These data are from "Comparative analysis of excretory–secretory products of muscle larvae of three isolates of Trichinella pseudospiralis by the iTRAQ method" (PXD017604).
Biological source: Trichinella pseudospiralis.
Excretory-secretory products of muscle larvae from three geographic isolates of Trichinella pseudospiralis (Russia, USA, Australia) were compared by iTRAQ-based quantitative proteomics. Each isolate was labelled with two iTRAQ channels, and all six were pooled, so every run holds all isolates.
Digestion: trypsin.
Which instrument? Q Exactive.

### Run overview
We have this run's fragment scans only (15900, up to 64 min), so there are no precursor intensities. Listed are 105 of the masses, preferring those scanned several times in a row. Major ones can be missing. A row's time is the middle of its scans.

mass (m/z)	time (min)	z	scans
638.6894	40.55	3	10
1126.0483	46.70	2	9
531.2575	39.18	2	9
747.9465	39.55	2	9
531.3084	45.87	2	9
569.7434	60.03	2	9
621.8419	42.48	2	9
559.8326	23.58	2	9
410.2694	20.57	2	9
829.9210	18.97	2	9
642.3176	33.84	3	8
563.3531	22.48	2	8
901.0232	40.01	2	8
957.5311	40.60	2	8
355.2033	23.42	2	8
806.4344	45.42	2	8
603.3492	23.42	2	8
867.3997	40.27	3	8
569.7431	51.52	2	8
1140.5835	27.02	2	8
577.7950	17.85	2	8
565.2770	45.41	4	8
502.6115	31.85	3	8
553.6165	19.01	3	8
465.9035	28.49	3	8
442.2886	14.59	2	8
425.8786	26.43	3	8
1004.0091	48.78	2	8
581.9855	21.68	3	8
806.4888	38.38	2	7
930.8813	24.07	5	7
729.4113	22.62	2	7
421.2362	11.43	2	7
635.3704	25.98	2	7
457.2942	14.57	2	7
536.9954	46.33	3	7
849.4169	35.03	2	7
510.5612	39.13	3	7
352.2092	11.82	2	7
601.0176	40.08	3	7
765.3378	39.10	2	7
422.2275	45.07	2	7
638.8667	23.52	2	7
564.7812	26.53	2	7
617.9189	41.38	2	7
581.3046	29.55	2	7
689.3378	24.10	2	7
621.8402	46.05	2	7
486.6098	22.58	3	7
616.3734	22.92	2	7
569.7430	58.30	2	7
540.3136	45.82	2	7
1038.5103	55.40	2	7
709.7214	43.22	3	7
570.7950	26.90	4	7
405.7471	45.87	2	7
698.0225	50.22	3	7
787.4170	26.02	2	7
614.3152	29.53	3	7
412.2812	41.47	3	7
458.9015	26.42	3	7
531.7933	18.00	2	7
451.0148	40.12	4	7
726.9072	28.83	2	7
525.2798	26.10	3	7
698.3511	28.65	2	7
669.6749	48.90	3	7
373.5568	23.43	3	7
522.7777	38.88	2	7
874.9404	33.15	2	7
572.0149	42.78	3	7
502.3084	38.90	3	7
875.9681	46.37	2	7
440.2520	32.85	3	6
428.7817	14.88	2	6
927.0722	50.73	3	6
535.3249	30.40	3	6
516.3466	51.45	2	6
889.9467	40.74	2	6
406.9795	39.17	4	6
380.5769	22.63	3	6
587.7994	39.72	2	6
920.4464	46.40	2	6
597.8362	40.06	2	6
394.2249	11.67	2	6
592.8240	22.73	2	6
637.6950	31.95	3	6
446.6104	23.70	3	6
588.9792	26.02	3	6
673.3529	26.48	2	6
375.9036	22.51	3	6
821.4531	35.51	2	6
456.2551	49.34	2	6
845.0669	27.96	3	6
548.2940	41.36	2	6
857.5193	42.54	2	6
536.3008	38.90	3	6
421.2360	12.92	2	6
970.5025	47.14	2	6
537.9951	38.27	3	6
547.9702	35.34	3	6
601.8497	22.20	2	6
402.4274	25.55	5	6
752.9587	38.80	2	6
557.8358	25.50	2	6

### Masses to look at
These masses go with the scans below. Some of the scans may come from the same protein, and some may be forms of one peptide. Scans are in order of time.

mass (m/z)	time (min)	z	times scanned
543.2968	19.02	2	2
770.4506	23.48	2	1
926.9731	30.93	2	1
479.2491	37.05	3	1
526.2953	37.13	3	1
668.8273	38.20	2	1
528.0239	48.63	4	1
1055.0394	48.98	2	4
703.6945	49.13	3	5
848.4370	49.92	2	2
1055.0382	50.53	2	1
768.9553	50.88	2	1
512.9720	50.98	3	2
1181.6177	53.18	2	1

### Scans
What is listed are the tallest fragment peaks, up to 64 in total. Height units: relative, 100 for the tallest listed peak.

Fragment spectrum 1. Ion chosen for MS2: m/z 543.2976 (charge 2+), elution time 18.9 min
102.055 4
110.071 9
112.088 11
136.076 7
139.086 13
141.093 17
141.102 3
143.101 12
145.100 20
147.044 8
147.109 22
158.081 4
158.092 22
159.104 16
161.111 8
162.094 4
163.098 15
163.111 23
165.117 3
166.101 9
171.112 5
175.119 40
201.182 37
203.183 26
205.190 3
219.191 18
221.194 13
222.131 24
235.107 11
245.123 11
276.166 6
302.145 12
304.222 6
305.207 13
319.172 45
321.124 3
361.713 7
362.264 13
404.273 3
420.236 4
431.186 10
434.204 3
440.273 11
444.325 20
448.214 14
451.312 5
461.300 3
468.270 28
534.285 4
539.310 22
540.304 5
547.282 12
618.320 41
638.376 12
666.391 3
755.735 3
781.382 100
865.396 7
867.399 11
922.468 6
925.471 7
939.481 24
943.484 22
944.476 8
Ion assignments:
m/z 102.055: imm E
m/z 112.088: imm R-NH3
m/z 136.076: imm Y
m/z 158.092: y1-NH3
m/z 175.119: y1
m/z 245.123: y2-NH3
m/z 302.145: y3-NH3
m/z 319.172: y3
m/z 431.186: y4-NH3
m/z 448.214: y4
m/z 468.270: b1
m/z 539.310: b2
m/z 547.282: y5
m/z 618.320: y6
m/z 638.376: b3
ID: [+304.2054]-YAVEGSR (75%)
Source protein: Uncharacterized protein (T4B_3451, A0A0V1IHH8), if the peptide is right

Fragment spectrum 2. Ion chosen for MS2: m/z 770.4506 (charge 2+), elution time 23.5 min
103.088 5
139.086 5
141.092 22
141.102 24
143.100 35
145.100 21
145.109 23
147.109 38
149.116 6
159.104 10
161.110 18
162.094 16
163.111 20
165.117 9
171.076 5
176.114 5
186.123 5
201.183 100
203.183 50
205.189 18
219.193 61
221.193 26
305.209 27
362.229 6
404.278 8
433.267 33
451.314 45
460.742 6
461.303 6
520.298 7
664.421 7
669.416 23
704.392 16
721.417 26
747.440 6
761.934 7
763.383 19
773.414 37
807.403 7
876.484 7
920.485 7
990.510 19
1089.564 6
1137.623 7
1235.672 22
Ion assignments:
m/z 305.209: cleaved tag
m/z 433.267: b1
m/z 451.314: y1
m/z 520.298: b2
m/z 664.421: y3
m/z 761.934: p-NH3 2+
m/z 763.383: b4
m/z 990.510: b6
m/z 1089.564: b7
ID: [+304.2054]-QSENINVK[+304.2054] (85%)
Source protein: Uncharacterized protein (T4C_5780, A0A0V1JDA9)

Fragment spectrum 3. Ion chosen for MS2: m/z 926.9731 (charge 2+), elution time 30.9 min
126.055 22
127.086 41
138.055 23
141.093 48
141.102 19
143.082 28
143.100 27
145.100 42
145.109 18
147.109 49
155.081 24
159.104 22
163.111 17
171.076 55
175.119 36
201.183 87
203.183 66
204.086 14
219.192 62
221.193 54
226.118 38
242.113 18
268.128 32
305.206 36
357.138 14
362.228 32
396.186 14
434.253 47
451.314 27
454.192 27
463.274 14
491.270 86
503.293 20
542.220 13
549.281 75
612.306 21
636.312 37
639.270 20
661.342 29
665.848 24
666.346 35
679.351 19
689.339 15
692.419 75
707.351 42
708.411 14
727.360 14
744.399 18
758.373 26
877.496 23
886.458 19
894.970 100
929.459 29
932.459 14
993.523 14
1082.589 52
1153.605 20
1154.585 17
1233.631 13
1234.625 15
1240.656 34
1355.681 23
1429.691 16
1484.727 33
Ion assignments:
m/z 175.119: y1
m/z 396.186: y8-NH3 2+
m/z 434.253: b1
m/z 503.293: y5
m/z 549.281: b2
m/z 636.312: b3
m/z 679.351: a4
m/z 689.339: b4-H2O
m/z 707.351: b4
m/z 744.399: y8-CH4SO
m/z 894.970: p-CH4SO 2+
m/z 932.459: b6
m/z 1082.589: y11-CH4SO
m/z 1240.656: y13-CH4SO
m/z 1355.681: y14-CH4SO
ID: [+304.2054]-EDSAPQIGM[+15.9949]TGGTLR (85%)
Source protein: Uncharacterized protein (T4B_3451, A0A0V1IHH8)

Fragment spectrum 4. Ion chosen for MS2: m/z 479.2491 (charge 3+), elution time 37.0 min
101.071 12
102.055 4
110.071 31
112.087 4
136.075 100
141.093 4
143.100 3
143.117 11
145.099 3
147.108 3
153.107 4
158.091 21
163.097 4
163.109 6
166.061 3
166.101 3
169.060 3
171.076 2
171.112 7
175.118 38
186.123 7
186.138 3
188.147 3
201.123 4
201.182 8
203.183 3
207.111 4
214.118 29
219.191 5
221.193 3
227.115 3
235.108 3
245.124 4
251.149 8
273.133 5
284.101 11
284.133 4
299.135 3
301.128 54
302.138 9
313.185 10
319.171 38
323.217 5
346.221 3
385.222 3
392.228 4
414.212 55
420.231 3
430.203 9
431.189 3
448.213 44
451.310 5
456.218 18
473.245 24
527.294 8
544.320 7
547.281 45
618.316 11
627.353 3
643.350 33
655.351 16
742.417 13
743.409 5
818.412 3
Ion assignments:
m/z 101.071: imm Q
m/z 102.055: imm E
m/z 110.071: imm H
m/z 112.087: imm R-NH3
m/z 136.075: imm Y
m/z 143.117: internal AV-CO
m/z 158.091: y1-NH3
m/z 171.112: internal AV
m/z 175.118: y1
m/z 207.111: internal YA-CO
m/z 235.108: internal YA
m/z 245.124: y2-NH3
m/z 251.149: internal HL
m/z 273.133: a2
m/z 301.128: b2
m/z 319.171: y3
m/z 414.212: b3
m/z 430.203: y4-H2O
m/z 431.189: y4-NH3
m/z 448.213: y4
m/z 473.245: p-H2O 3+
m/z 527.294: b4
m/z 547.281: y5
m/z 618.316: y6
m/z 655.351: b5
m/z 818.412: b6
ID: YHLLQYAVEGSR (99%)
Source protein: Uncharacterized protein (T4B_3451, A0A0V1IHH8)

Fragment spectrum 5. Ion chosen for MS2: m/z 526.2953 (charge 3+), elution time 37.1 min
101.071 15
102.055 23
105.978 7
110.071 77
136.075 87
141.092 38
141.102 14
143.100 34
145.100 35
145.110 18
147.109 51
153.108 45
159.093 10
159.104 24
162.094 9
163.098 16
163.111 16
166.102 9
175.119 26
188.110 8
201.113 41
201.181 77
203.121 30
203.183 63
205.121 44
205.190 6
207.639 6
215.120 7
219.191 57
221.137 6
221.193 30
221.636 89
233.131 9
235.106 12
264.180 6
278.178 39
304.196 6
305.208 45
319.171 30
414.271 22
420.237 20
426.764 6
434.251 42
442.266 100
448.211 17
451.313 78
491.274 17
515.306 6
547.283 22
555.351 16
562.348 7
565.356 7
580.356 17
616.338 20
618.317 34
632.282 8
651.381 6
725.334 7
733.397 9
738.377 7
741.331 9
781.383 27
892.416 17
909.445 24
Relative to scan 4, this peptide measures about 141.14 Da heavier. Shared peaks include that scan's y1, y3, y4, y5 and y6. Moved by the same mass: scan 4's b2 to 442.266 (b1 here), b3 to 555.351 (b2 here).
Ion assignments:
m/z 101.071: imm Q
m/z 102.055: imm E
m/z 110.071: imm H
m/z 136.075: imm Y
m/z 175.119: y1
m/z 221.636: b1 2+
m/z 278.178: b2 2+
m/z 305.208: cleaved tag
m/z 319.171: y3
m/z 414.271: a1
m/z 442.266: b1
m/z 448.211: y4
m/z 547.283: y5
m/z 555.351: b2
m/z 618.317: y6
m/z 781.383: y7
m/z 892.416: y8-NH3
m/z 909.445: y8
ID: [+304.2054]-HLLQYAVEGSR (99%)
Source protein: Uncharacterized protein (T4B_3451, A0A0V1IHH8)

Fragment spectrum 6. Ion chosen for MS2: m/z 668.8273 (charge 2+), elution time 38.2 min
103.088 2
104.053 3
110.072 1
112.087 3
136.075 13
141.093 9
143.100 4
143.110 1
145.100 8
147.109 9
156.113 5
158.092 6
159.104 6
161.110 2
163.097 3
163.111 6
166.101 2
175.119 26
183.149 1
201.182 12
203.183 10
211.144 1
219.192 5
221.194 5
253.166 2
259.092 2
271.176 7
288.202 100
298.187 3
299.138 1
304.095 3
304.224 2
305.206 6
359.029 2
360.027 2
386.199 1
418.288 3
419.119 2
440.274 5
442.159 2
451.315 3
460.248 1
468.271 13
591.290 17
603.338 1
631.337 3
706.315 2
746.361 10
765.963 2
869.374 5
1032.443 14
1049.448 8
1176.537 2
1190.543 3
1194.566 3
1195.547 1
Ion assignments:
m/z 104.053: imm M
m/z 112.087: imm R-NH3
m/z 136.075: imm Y
m/z 158.092: y1-NH3
m/z 175.119: y1
m/z 271.176: y2-NH3
m/z 288.202: y2
m/z 304.095: internal DMG
m/z 386.199: y3-NH3
m/z 419.119: internal DMGD
m/z 440.274: a1
m/z 460.248: y4
m/z 468.271: b1
m/z 591.290: y5
m/z 603.338: a2
m/z 631.337: b2
m/z 706.315: y6
m/z 746.361: b3
m/z 869.374: y7
m/z 1049.448: b6
ID: [+304.2054]-YYDMGDIR (99%)
Source protein: Uncharacterized protein (T4B_3451, A0A0V1IHH8)

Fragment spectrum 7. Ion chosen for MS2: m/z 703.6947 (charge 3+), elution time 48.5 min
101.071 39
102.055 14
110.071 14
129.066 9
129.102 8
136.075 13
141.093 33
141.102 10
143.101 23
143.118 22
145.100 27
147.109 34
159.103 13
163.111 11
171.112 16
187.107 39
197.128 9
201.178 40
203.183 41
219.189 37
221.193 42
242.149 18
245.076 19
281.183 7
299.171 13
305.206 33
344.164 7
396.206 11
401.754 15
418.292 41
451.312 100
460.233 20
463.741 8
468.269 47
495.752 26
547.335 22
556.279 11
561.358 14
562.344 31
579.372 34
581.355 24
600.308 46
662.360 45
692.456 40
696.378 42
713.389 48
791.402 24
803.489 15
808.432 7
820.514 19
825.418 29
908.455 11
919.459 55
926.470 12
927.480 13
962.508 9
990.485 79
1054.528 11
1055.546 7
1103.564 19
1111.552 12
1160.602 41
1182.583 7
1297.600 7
Ion assignments:
m/z 101.071: imm Q
m/z 102.055: imm E
m/z 136.075: imm Y
m/z 451.312: y1
m/z 468.269: b1
m/z 581.355: b2
m/z 600.308: y2
m/z 696.378: b3
m/z 713.389: y3
m/z 825.418: b4
m/z 908.455: b5-H2O
m/z 926.470: b5
m/z 927.480: y5
m/z 1054.528: b6
m/z 1055.546: y7
m/z 1111.552: b7
m/z 1182.583: b8
m/z 1297.600: b9
ID: [+304.2054]-YLDETQGAN[+0.9840]VIC[+45.9877]K[+304.2054] (98%)
Source protein: Uncharacterized protein (T4B_3451, A0A0V1IHH8)

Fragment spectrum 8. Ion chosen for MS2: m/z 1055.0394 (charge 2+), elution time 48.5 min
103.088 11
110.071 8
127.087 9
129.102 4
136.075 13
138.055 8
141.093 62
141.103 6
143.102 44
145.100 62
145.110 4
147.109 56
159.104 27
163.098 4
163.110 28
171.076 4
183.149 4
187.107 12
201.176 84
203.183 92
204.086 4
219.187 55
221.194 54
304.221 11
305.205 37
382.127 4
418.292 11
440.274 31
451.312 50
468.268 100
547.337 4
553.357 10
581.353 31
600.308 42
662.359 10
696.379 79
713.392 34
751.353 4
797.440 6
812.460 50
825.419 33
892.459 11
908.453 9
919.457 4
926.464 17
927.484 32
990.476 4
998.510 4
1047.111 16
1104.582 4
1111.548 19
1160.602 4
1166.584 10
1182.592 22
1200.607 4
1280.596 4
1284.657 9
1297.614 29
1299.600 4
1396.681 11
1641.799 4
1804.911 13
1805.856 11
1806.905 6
Same neutral mass as scan 7, at another charge and at about the same time. Recurring here: that scan's b5, b7, b8, b9, y1, y2, y3 and y5.
Ion assignments:
m/z 136.075: imm Y
m/z 440.274: a1
m/z 451.312: y1
m/z 468.268: b1
m/z 553.357: a2
m/z 581.353: b2
m/z 600.308: y2
m/z 696.379: b3
m/z 713.392: y3
m/z 812.460: y4
m/z 825.419: b4
m/z 908.453: b5-H2O
m/z 926.464: b5
m/z 927.484: y5
m/z 998.510: y6
m/z 1111.548: b7
m/z 1166.584: y8-NH3
m/z 1182.592: b8
m/z 1280.596: b9-NH3
m/z 1284.657: y9
m/z 1297.614: b9
m/z 1396.681: b10
m/z 1641.799: y12
ID: [+304.2054]-YLDETQGAN[+0.9840]VIC[+45.9877]K[+304.2054] (99%)
Source protein: Uncharacterized protein (T4B_3451, A0A0V1IHH8)

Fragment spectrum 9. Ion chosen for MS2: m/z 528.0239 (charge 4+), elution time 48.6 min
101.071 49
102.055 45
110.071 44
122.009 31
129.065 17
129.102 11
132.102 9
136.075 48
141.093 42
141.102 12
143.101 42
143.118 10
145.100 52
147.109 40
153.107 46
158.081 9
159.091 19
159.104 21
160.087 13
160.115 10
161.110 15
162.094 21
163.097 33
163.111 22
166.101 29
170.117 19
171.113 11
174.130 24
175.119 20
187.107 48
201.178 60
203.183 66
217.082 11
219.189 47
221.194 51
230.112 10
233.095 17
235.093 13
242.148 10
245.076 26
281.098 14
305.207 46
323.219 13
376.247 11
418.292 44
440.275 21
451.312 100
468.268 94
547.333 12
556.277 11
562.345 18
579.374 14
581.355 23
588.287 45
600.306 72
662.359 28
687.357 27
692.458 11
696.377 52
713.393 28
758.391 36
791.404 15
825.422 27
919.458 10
Same neutral mass as scan 8, at another charge and at about the same time. Recurring here: that scan's b1, b2, b3, b4, y1, y2 and y3.
Ion assignments:
m/z 101.071: imm Q
m/z 102.055: imm E
m/z 136.075: imm Y
m/z 305.207: cleaved tag
m/z 440.275: a1
m/z 451.312: y1
m/z 468.268: b1
m/z 581.355: b2
m/z 600.306: y2
m/z 696.377: b3
m/z 713.393: y3
m/z 825.422: b4
ID: [+304.2054]-YLDETQGAN[+0.9840]VIC[+45.9877]K[+304.2054] (80%); else [+304.2054]-YLDETQ[+0.9840]GANVIC[+45.9877]K[+304.2054] (5%)
Source protein: Uncharacterized protein (T4B_3451, A0A0V1IHH8)

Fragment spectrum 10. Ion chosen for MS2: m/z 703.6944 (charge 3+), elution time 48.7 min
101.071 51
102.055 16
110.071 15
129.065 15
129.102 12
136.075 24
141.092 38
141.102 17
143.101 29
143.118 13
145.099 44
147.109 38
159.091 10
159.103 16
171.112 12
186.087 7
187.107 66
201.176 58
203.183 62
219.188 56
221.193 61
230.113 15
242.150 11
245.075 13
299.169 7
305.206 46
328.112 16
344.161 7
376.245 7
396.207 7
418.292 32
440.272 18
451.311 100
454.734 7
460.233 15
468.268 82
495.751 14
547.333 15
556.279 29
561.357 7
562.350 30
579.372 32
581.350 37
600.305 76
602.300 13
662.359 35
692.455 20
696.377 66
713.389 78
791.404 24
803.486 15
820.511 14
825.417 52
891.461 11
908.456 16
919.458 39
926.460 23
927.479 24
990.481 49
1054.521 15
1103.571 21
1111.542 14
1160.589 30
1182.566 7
The same precursor as scan 7 and at about the same time. Recurring here: scan 7's b5, b6, b7, b8, y1, y2, y3 and y5.
Ion assignments:
m/z 101.071: imm Q
m/z 136.075: imm Y
m/z 305.206: cleaved tag
m/z 440.272: a1
m/z 451.311: y1
m/z 468.268: b1
m/z 581.350: b2
m/z 600.305: y2
m/z 696.377: b3
m/z 713.389: y3
m/z 825.417: b4
m/z 908.456: b5-H2O
m/z 926.460: b5
m/z 927.479: y5
m/z 1054.521: b6
m/z 1111.542: b7
m/z 1182.566: b8
ID: [+304.2054]-YLDETQGAN[+0.9840]VIC[+45.9877]K[+304.2054] (95%)
Source protein: Uncharacterized protein (T4B_3451, A0A0V1IHH8)

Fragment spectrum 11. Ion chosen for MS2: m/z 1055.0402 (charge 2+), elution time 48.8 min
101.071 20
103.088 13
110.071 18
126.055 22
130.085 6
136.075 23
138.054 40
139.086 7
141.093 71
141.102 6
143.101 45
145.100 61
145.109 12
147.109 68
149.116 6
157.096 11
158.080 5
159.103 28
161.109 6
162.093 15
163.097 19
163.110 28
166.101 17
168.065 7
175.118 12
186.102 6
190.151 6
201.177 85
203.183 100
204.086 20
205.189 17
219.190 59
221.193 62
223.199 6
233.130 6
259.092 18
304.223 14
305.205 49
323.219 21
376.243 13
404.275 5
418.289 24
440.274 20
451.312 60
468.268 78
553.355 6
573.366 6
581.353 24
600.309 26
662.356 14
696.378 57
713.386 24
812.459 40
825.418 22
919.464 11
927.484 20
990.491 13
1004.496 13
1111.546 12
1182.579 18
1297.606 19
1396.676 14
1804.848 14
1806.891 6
The same precursor as scan 8 and at about the same time. Recurring here: scan 8's b8, b9, b10, y1, y2, y3, y4 and y5.
Ion assignments:
m/z 101.071: imm Q
m/z 136.075: imm Y
m/z 440.274: a1
m/z 451.312: y1
m/z 468.268: b1
m/z 553.355: a2
m/z 581.353: b2
m/z 600.309: y2
m/z 696.378: b3
m/z 713.386: y3
m/z 812.459: y4
m/z 825.418: b4
m/z 927.484: y5
m/z 1111.546: b7
m/z 1182.579: b8
m/z 1297.606: b9
m/z 1396.676: b10
ID: [+304.2054]-YLDETQGAN[+0.9840]VIC[+45.9877]K[+304.2054] (99%)
Source protein: Uncharacterized protein (T4B_3451, A0A0V1IHH8)

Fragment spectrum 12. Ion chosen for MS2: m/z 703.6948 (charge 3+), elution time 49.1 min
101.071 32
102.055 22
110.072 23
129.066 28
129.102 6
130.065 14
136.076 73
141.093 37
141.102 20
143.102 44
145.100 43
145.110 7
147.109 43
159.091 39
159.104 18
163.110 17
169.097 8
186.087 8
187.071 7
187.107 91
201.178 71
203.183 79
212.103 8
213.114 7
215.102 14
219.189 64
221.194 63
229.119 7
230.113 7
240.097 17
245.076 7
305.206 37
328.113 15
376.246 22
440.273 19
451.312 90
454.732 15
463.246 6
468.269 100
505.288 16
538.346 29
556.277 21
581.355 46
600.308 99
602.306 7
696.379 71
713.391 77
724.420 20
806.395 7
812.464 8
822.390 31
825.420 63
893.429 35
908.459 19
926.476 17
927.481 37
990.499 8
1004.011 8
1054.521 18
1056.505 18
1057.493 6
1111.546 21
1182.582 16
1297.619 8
The same precursor as scan 7. Shared peaks include that scan's b6, b7, b8, b9, y1, y2, y3 and y5.
Ion assignments:
m/z 101.071: imm Q
m/z 102.055: imm E
m/z 129.066: internal GA
m/z 136.076: imm Y
m/z 186.087: internal QG
m/z 187.071: internal AN[+0.9840]
m/z 187.107: internal N[+0.9840]V-CO
m/z 212.103: internal TQ-H2O
m/z 215.102: internal N[+0.9840]V
m/z 230.113: internal TQ
m/z 245.076: internal DE
m/z 305.206: cleaved tag
m/z 440.273: a1
m/z 451.312: y1
m/z 468.269: b1
m/z 581.355: b2
m/z 600.308: y2
m/z 696.379: b3
m/z 713.391: y3
m/z 812.464: y4
m/z 825.420: b4
m/z 908.459: b5-H2O
m/z 926.476: b5
m/z 927.481: y5
m/z 1054.521: b6
m/z 1111.546: b7
m/z 1182.582: b8
m/z 1297.619: b9
ID: [+304.2054]-YLDETQGAN[+0.9840]VIC[+45.9877]K[+304.2054] (90%)
Source protein: Uncharacterized protein (T4B_3451, A0A0V1IHH8)

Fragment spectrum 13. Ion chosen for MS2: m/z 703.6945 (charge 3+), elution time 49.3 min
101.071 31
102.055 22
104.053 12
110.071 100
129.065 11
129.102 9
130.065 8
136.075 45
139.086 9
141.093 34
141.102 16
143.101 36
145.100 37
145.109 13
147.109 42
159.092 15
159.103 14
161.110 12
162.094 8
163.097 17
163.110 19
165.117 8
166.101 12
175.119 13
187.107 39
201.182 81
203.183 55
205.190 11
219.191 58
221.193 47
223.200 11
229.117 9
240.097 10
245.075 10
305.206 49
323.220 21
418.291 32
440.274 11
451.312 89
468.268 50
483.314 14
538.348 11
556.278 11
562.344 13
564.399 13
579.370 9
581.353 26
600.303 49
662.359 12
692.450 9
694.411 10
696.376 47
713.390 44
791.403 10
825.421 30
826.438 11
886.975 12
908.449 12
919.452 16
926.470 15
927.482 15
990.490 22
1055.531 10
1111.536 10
The same precursor as scan 10. The peaks in common include scan 10's b3, b4, b5, b7, y1, y2, y3 and y5.
Ion assignments:
m/z 101.071: imm Q
m/z 102.055: imm E
m/z 136.075: imm Y
m/z 305.206: cleaved tag
m/z 440.274: a1
m/z 451.312: y1
m/z 468.268: b1
m/z 581.353: b2
m/z 600.303: y2
m/z 696.376: b3
m/z 713.390: y3
m/z 825.421: b4
m/z 908.449: b5-H2O
m/z 926.470: b5
m/z 927.482: y5
m/z 1055.531: y7
m/z 1111.536: b7
ID: [+304.2054]-YLDETQGAN[+0.9840]VIC[+45.9877]K[+304.2054] (90%)
Source protein: Uncharacterized protein (T4B_3451, A0A0V1IHH8)

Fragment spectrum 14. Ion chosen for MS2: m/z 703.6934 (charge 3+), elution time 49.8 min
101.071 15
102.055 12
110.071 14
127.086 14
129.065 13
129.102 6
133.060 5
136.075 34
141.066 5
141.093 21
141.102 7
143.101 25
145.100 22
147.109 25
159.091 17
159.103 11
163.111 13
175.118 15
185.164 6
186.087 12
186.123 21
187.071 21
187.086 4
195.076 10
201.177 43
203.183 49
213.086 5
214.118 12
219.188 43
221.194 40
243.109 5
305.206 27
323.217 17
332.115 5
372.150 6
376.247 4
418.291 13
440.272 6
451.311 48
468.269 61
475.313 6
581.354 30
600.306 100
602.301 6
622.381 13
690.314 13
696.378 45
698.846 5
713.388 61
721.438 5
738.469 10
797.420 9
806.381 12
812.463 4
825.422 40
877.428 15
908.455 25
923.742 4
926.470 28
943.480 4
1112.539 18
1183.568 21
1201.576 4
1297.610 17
Same precursor as scan 10. A modification may sit on another residue here, which would move the fragments between the two sites. Recurring here: that scan's b1, b2, b3, b4, b5, y1, y2 and y3.
Ion assignments:
m/z 101.071: internal GA-CO
m/z 102.055: imm E
m/z 129.065: internal GA
m/z 136.075: imm Y
m/z 186.087: internal AN
m/z 186.123: internal NV-CO
m/z 187.071: internal Q[+0.9840]G
m/z 214.118: internal NV
m/z 243.109: internal GAN
m/z 372.150: internal Q[+0.9840]GAN
m/z 440.272: a1
m/z 451.311: y1
m/z 468.269: b1
m/z 581.354: b2
m/z 600.306: y2
m/z 696.378: b3
m/z 698.846: y10-NH3 2+
m/z 713.388: y3
m/z 812.463: y4
m/z 825.422: b4
m/z 908.455: b5-H2O
m/z 926.470: b5
m/z 1112.539: b7
m/z 1183.568: b8
m/z 1297.610: b9
ID: [+304.2054]-YLDETQ[+0.9840]GANVIC[+45.9877]K[+304.2054] (95%)
Source protein: Uncharacterized protein (T4B_3451, A0A0V1IHH8)

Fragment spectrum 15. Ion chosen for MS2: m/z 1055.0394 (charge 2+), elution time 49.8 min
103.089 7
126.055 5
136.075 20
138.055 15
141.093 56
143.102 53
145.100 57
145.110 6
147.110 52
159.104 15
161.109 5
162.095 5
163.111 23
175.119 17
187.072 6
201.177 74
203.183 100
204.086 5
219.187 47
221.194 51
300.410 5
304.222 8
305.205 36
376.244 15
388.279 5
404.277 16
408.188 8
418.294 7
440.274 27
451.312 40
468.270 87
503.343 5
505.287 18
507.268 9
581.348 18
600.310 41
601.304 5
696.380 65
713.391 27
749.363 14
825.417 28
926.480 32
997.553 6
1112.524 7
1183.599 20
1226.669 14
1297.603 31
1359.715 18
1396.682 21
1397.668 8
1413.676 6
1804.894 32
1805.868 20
The same precursor as scan 8. A modification may sit on another residue here, which would move the fragments between the two sites. Shared peaks include that scan's b3, b4, b5, b9, b10, y1, y2 and y3.
Ion assignments:
m/z 136.075: imm Y
m/z 440.274: a1
m/z 451.312: y1
m/z 468.270: b1
m/z 581.348: b2
m/z 600.310: y2
m/z 696.380: b3
m/z 713.391: y3
m/z 825.417: b4
m/z 926.480: b5
m/z 997.553: y6
m/z 1112.524: b7
m/z 1183.599: y8
m/z 1297.603: b9
m/z 1396.682: b10
m/z 1413.676: y10
ID: [+304.2054]-YLDETQ[+0.9840]GANVIC[+45.9877]K[+304.2054] (80%); else [+304.2054]-YLDETQGAN[+0.9840]VIC[+45.9877]K[+304.2054] (15%)
Localization is not certain.
Source protein: Uncharacterized protein (T4B_3451, A0A0V1IHH8)

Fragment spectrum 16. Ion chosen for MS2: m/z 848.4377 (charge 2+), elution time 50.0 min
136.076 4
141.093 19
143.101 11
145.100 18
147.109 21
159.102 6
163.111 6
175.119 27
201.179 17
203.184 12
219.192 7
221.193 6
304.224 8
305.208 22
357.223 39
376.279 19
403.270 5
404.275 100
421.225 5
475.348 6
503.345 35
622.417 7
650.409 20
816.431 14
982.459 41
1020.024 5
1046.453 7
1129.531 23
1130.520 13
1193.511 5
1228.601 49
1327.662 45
Ion assignments:
m/z 136.076: imm Y
m/z 175.119: y1
m/z 305.208: cleaved tag
m/z 357.223: y3-CH4SO
m/z 376.279: a1
m/z 404.275: b1
m/z 421.225: y3
m/z 475.348: a2
m/z 503.345: b2
m/z 622.417: a3
m/z 650.409: b3
m/z 816.431: p-CH4SO 2+
m/z 982.459: y8-CH4SO
m/z 1046.453: y8
m/z 1193.511: y9
ID: [+304.2054]-VVFPSYYDM[+15.9949]VR (70%)
Source protein: Uncharacterized protein (T4B_3451, A0A0V1IHH8), if the peptide is right

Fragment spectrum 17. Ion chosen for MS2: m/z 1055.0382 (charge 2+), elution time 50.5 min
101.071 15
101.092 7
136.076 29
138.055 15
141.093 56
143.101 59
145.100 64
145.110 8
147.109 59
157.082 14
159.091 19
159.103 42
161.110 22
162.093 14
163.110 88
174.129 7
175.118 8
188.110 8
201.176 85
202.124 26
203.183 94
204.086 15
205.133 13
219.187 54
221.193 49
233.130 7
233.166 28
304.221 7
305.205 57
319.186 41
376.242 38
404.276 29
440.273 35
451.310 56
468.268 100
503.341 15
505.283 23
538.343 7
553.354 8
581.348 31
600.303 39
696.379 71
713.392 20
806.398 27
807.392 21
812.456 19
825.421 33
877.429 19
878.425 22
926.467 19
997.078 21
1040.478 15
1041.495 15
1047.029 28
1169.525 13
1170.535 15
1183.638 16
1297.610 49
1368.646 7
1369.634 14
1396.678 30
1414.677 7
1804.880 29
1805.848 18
Same neutral mass as scan 13, in a different charge state. Recurring here: scan 13's b1, b2, b3, b4, b5, y1, y2 and y3.
Ion assignments:
m/z 101.071: imm Q
m/z 136.076: imm Y
m/z 440.273: a1
m/z 451.310: y1
m/z 468.268: b1
m/z 553.354: a2
m/z 581.348: b2
m/z 600.303: y2
m/z 696.379: b3
m/z 713.392: y3
m/z 812.456: y4
m/z 825.421: b4
m/z 926.467: b5
m/z 1297.610: b9
m/z 1396.678: b10
ID: [+304.2054]-YLDETQGAN[+0.9840]VIC[+45.9877]K[+304.2054] (85%)
Source protein: Uncharacterized protein (T4B_3451, A0A0V1IHH8)

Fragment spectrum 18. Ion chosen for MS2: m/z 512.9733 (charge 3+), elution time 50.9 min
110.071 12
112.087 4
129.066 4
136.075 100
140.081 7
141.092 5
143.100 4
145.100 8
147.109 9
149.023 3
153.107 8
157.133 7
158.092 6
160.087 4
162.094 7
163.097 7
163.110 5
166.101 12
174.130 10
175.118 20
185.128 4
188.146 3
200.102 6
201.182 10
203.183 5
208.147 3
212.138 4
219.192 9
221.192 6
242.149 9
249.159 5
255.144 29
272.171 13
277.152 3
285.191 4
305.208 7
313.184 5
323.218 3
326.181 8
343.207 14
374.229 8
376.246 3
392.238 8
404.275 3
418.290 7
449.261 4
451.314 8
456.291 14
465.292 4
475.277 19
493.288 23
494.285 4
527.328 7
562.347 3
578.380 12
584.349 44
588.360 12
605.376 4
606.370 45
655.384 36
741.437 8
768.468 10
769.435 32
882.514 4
Ion assignments:
m/z 112.087: imm R-NH3
m/z 129.066: internal AG
m/z 136.075: imm Y
m/z 157.133: internal LA-CO
m/z 158.092: y1-NH3
m/z 175.118: y1
m/z 185.128: internal LA
m/z 200.102: internal AGA
m/z 242.149: internal LAG
m/z 249.159: internal LY-CO
m/z 255.144: y2-NH3
m/z 272.171: y2
m/z 277.152: internal LY
m/z 313.184: internal LAGA
m/z 326.181: y3-NH3
m/z 343.207: y3
m/z 392.238: b1
m/z 456.291: y4
m/z 465.292: a2
m/z 475.277: b2-H2O
m/z 493.288: b2
m/z 527.328: y5
m/z 578.380: a3
m/z 584.349: y6
m/z 588.360: b3-H2O
m/z 606.370: b3
m/z 655.384: y7
m/z 741.437: a4
m/z 768.468: y8
m/z 769.435: b4
m/z 882.514: b5
ID: [+304.2054]-STLYLAGALAPR (99%)
Source protein: mitogen-activated protein kinase kinase kinase (Pappa, A0A0V1JVP4)

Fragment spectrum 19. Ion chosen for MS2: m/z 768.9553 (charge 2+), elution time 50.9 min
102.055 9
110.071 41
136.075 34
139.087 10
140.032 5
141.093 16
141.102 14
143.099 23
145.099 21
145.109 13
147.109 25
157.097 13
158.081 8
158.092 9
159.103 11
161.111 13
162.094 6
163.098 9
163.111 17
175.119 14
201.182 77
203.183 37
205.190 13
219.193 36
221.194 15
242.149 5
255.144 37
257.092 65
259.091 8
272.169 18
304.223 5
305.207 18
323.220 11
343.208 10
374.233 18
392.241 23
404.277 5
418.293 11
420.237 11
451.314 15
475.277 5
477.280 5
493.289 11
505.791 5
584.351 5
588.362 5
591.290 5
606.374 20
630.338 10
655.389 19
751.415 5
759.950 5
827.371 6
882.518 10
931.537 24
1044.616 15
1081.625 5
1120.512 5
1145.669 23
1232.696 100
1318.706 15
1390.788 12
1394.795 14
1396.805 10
The same neutral mass as scan 18, at another charge and at about the same time. The peaks in common include scan 18's b2, b3, b5, y1, y2, y3, y6 and y7.
Ion assignments:
m/z 136.075: imm Y
m/z 158.092: y1-NH3
m/z 175.119: y1
m/z 242.149: internal LAG
m/z 255.144: y2-NH3
m/z 272.169: y2
m/z 343.208: y3
m/z 392.241: b1
m/z 475.277: b2-H2O
m/z 493.289: b2
m/z 584.351: y6
m/z 588.362: b3-H2O
m/z 606.374: b3
m/z 655.389: y7
m/z 751.415: b4-H2O
m/z 759.950: p-H2O 2+
m/z 882.518: b5
m/z 931.537: y9
m/z 1044.616: y10
m/z 1081.625: b8
m/z 1145.669: y11
ID: [+304.2054]-STLYLAGALAPR (99%)
Source protein: mitogen-activated protein kinase kinase kinase (Pappa, A0A0V1JVP4)

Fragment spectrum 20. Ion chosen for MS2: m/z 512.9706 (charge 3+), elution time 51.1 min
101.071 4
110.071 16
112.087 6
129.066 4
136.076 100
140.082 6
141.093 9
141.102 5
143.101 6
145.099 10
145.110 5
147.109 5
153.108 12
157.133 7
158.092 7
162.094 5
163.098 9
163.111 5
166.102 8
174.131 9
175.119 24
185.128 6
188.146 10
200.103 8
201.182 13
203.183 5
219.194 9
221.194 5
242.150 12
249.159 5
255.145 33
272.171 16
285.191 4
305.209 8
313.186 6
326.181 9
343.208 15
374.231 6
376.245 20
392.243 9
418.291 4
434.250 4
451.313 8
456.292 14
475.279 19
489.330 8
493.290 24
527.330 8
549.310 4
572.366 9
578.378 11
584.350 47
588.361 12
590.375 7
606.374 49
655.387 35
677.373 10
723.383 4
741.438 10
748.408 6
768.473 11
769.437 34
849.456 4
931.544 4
The same neutral mass as scan 19, in a different charge state and at about the same time. The peaks in common include that scan's b2, b3, y1, y2, y3, y6, y7 and y9.
Ion assignments:
m/z 101.071: internal AG-CO
m/z 112.087: imm R-NH3
m/z 129.066: internal AG
m/z 136.076: imm Y
m/z 157.133: internal LA-CO
m/z 158.092: y1-NH3
m/z 175.119: y1
m/z 185.128: internal LA
m/z 200.103: internal AGA
m/z 242.150: internal LAG
m/z 255.145: y2-NH3
m/z 272.171: y2
m/z 305.209: cleaved tag
m/z 313.186: internal LAGA
m/z 326.181: y3-NH3
m/z 343.208: y3
m/z 392.243: b1
m/z 456.292: y4
m/z 475.279: b2-H2O
m/z 493.290: b2
m/z 527.330: y5
m/z 578.378: a3
m/z 584.350: y6
m/z 588.361: b3-H2O
m/z 606.374: b3
m/z 655.387: y7
m/z 741.438: a4
m/z 768.473: y8
m/z 769.437: b4
m/z 931.544: y9
ID: [+304.2054]-STLYLAGALAPR (99%)
Source protein: mitogen-activated protein kinase kinase kinase (Pappa, A0A0V1JVP4)

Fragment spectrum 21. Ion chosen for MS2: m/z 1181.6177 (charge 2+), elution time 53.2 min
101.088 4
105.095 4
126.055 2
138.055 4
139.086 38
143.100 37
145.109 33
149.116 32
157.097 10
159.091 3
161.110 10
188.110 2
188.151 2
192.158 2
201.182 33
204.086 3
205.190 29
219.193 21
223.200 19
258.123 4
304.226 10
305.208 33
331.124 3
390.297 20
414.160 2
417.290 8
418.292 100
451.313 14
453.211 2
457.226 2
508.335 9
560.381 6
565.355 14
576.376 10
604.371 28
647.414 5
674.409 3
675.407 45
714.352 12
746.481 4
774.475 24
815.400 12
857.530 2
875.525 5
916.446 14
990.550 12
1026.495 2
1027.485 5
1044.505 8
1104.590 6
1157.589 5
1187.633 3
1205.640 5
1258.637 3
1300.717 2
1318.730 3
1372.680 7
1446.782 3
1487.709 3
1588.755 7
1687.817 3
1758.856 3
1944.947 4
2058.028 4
Ion assignments:
m/z 159.091: imm W
m/z 258.123: internal WA
m/z 305.208: cleaved tag
m/z 331.124: internal TDN
m/z 390.297: a1
m/z 418.292: b1
m/z 451.313: y1
m/z 508.335: y2
m/z 565.355: y3
m/z 576.376: a2
m/z 604.371: b2
m/z 647.414: a3
m/z 675.407: b3
m/z 714.352: y4
m/z 746.481: a4
m/z 774.475: b4
m/z 815.400: y5
m/z 875.525: b5
m/z 916.446: y6
m/z 990.550: b6
m/z 1026.495: y7-H2O
m/z 1027.485: y7-NH3
m/z 1044.505: y7
m/z 1104.590: b7
m/z 1157.589: y8
m/z 1187.633: b8-H2O
m/z 1205.640: b8
m/z 1258.637: y9
m/z 1300.717: b9-H2O
m/z 1318.730: b9
m/z 1372.680: y10
m/z 1446.782: b10
m/z 1487.709: y11
m/z 1588.755: y12
m/z 1687.817: y13
m/z 1758.856: y14
m/z 1944.947: y15
ID: [+304.2054]-IWAVTDNTLQTTC[+45.9877]GGK[+304.2054] (75%)

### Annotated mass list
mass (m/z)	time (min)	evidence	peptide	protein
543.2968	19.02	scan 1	[+304.2054]-YAVEGSR (uncertain)	Uncharacterized protein (A0A0V1IHH8), if the peptide is right
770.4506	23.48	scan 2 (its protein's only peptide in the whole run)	[+304.2054]-QSENINVK[+304.2054]	Uncharacterized protein (A0A0V1JDA9) (rests on one peptide)
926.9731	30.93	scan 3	[+304.2054]-EDSAPQIGM[+15.9949]TGGTLR	Uncharacterized protein (A0A0V1IHH8)
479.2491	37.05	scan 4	YHLLQYAVEGSR	Uncharacterized protein (A0A0V1IHH8)
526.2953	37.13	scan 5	[+304.2054]-HLLQYAVEGSR	Uncharacterized protein (A0A0V1IHH8)
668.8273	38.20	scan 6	[+304.2054]-YYDMGDIR	Uncharacterized protein (A0A0V1IHH8)
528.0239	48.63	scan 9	[+304.2054]-YLDETQGAN[+0.9840]VIC[+45.9877]K[+304.2054] (uncertain)	Uncharacterized protein (A0A0V1IHH8)
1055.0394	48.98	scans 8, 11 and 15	[+304.2054]-YLDETQGAN[+0.9840]VIC[+45.9877]K[+304.2054]	Uncharacterized protein (A0A0V1IHH8)
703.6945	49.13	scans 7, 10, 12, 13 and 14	[+304.2054]-YLDETQGAN[+0.9840]VIC[+45.9877]K[+304.2054]	Uncharacterized protein (A0A0V1IHH8)
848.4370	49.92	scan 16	[+304.2054]-VVFPSYYDM[+15.9949]VR (uncertain)	Uncharacterized protein (A0A0V1IHH8), if the peptide is right
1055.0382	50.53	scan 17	[+304.2054]-YLDETQGAN[+0.9840]VIC[+45.9877]K[+304.2054]	Uncharacterized protein (A0A0V1IHH8)
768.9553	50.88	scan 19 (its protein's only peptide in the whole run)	[+304.2054]-STLYLAGALAPR	Pappa (rests on one peptide)
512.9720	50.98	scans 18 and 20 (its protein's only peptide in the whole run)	[+304.2054]-STLYLAGALAPR	Pappa (rests on one peptide)
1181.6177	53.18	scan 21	[+304.2054]-IWAVTDNTLQTTC[+45.9877]GGK[+304.2054] (uncertain)	-

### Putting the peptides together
- Scans 3, 4, 5, 6, 7, 8, 9, 10, 11, 12, 13, 14, 15 and 17: 5 peptides of Uncharacterized protein (T4B_3451, A0A0V1IHH8). These scans cover residues 133-140, 253-265, 273-287 and 315-326 of its 384 residues. Scans 1 and 16 may belong here too.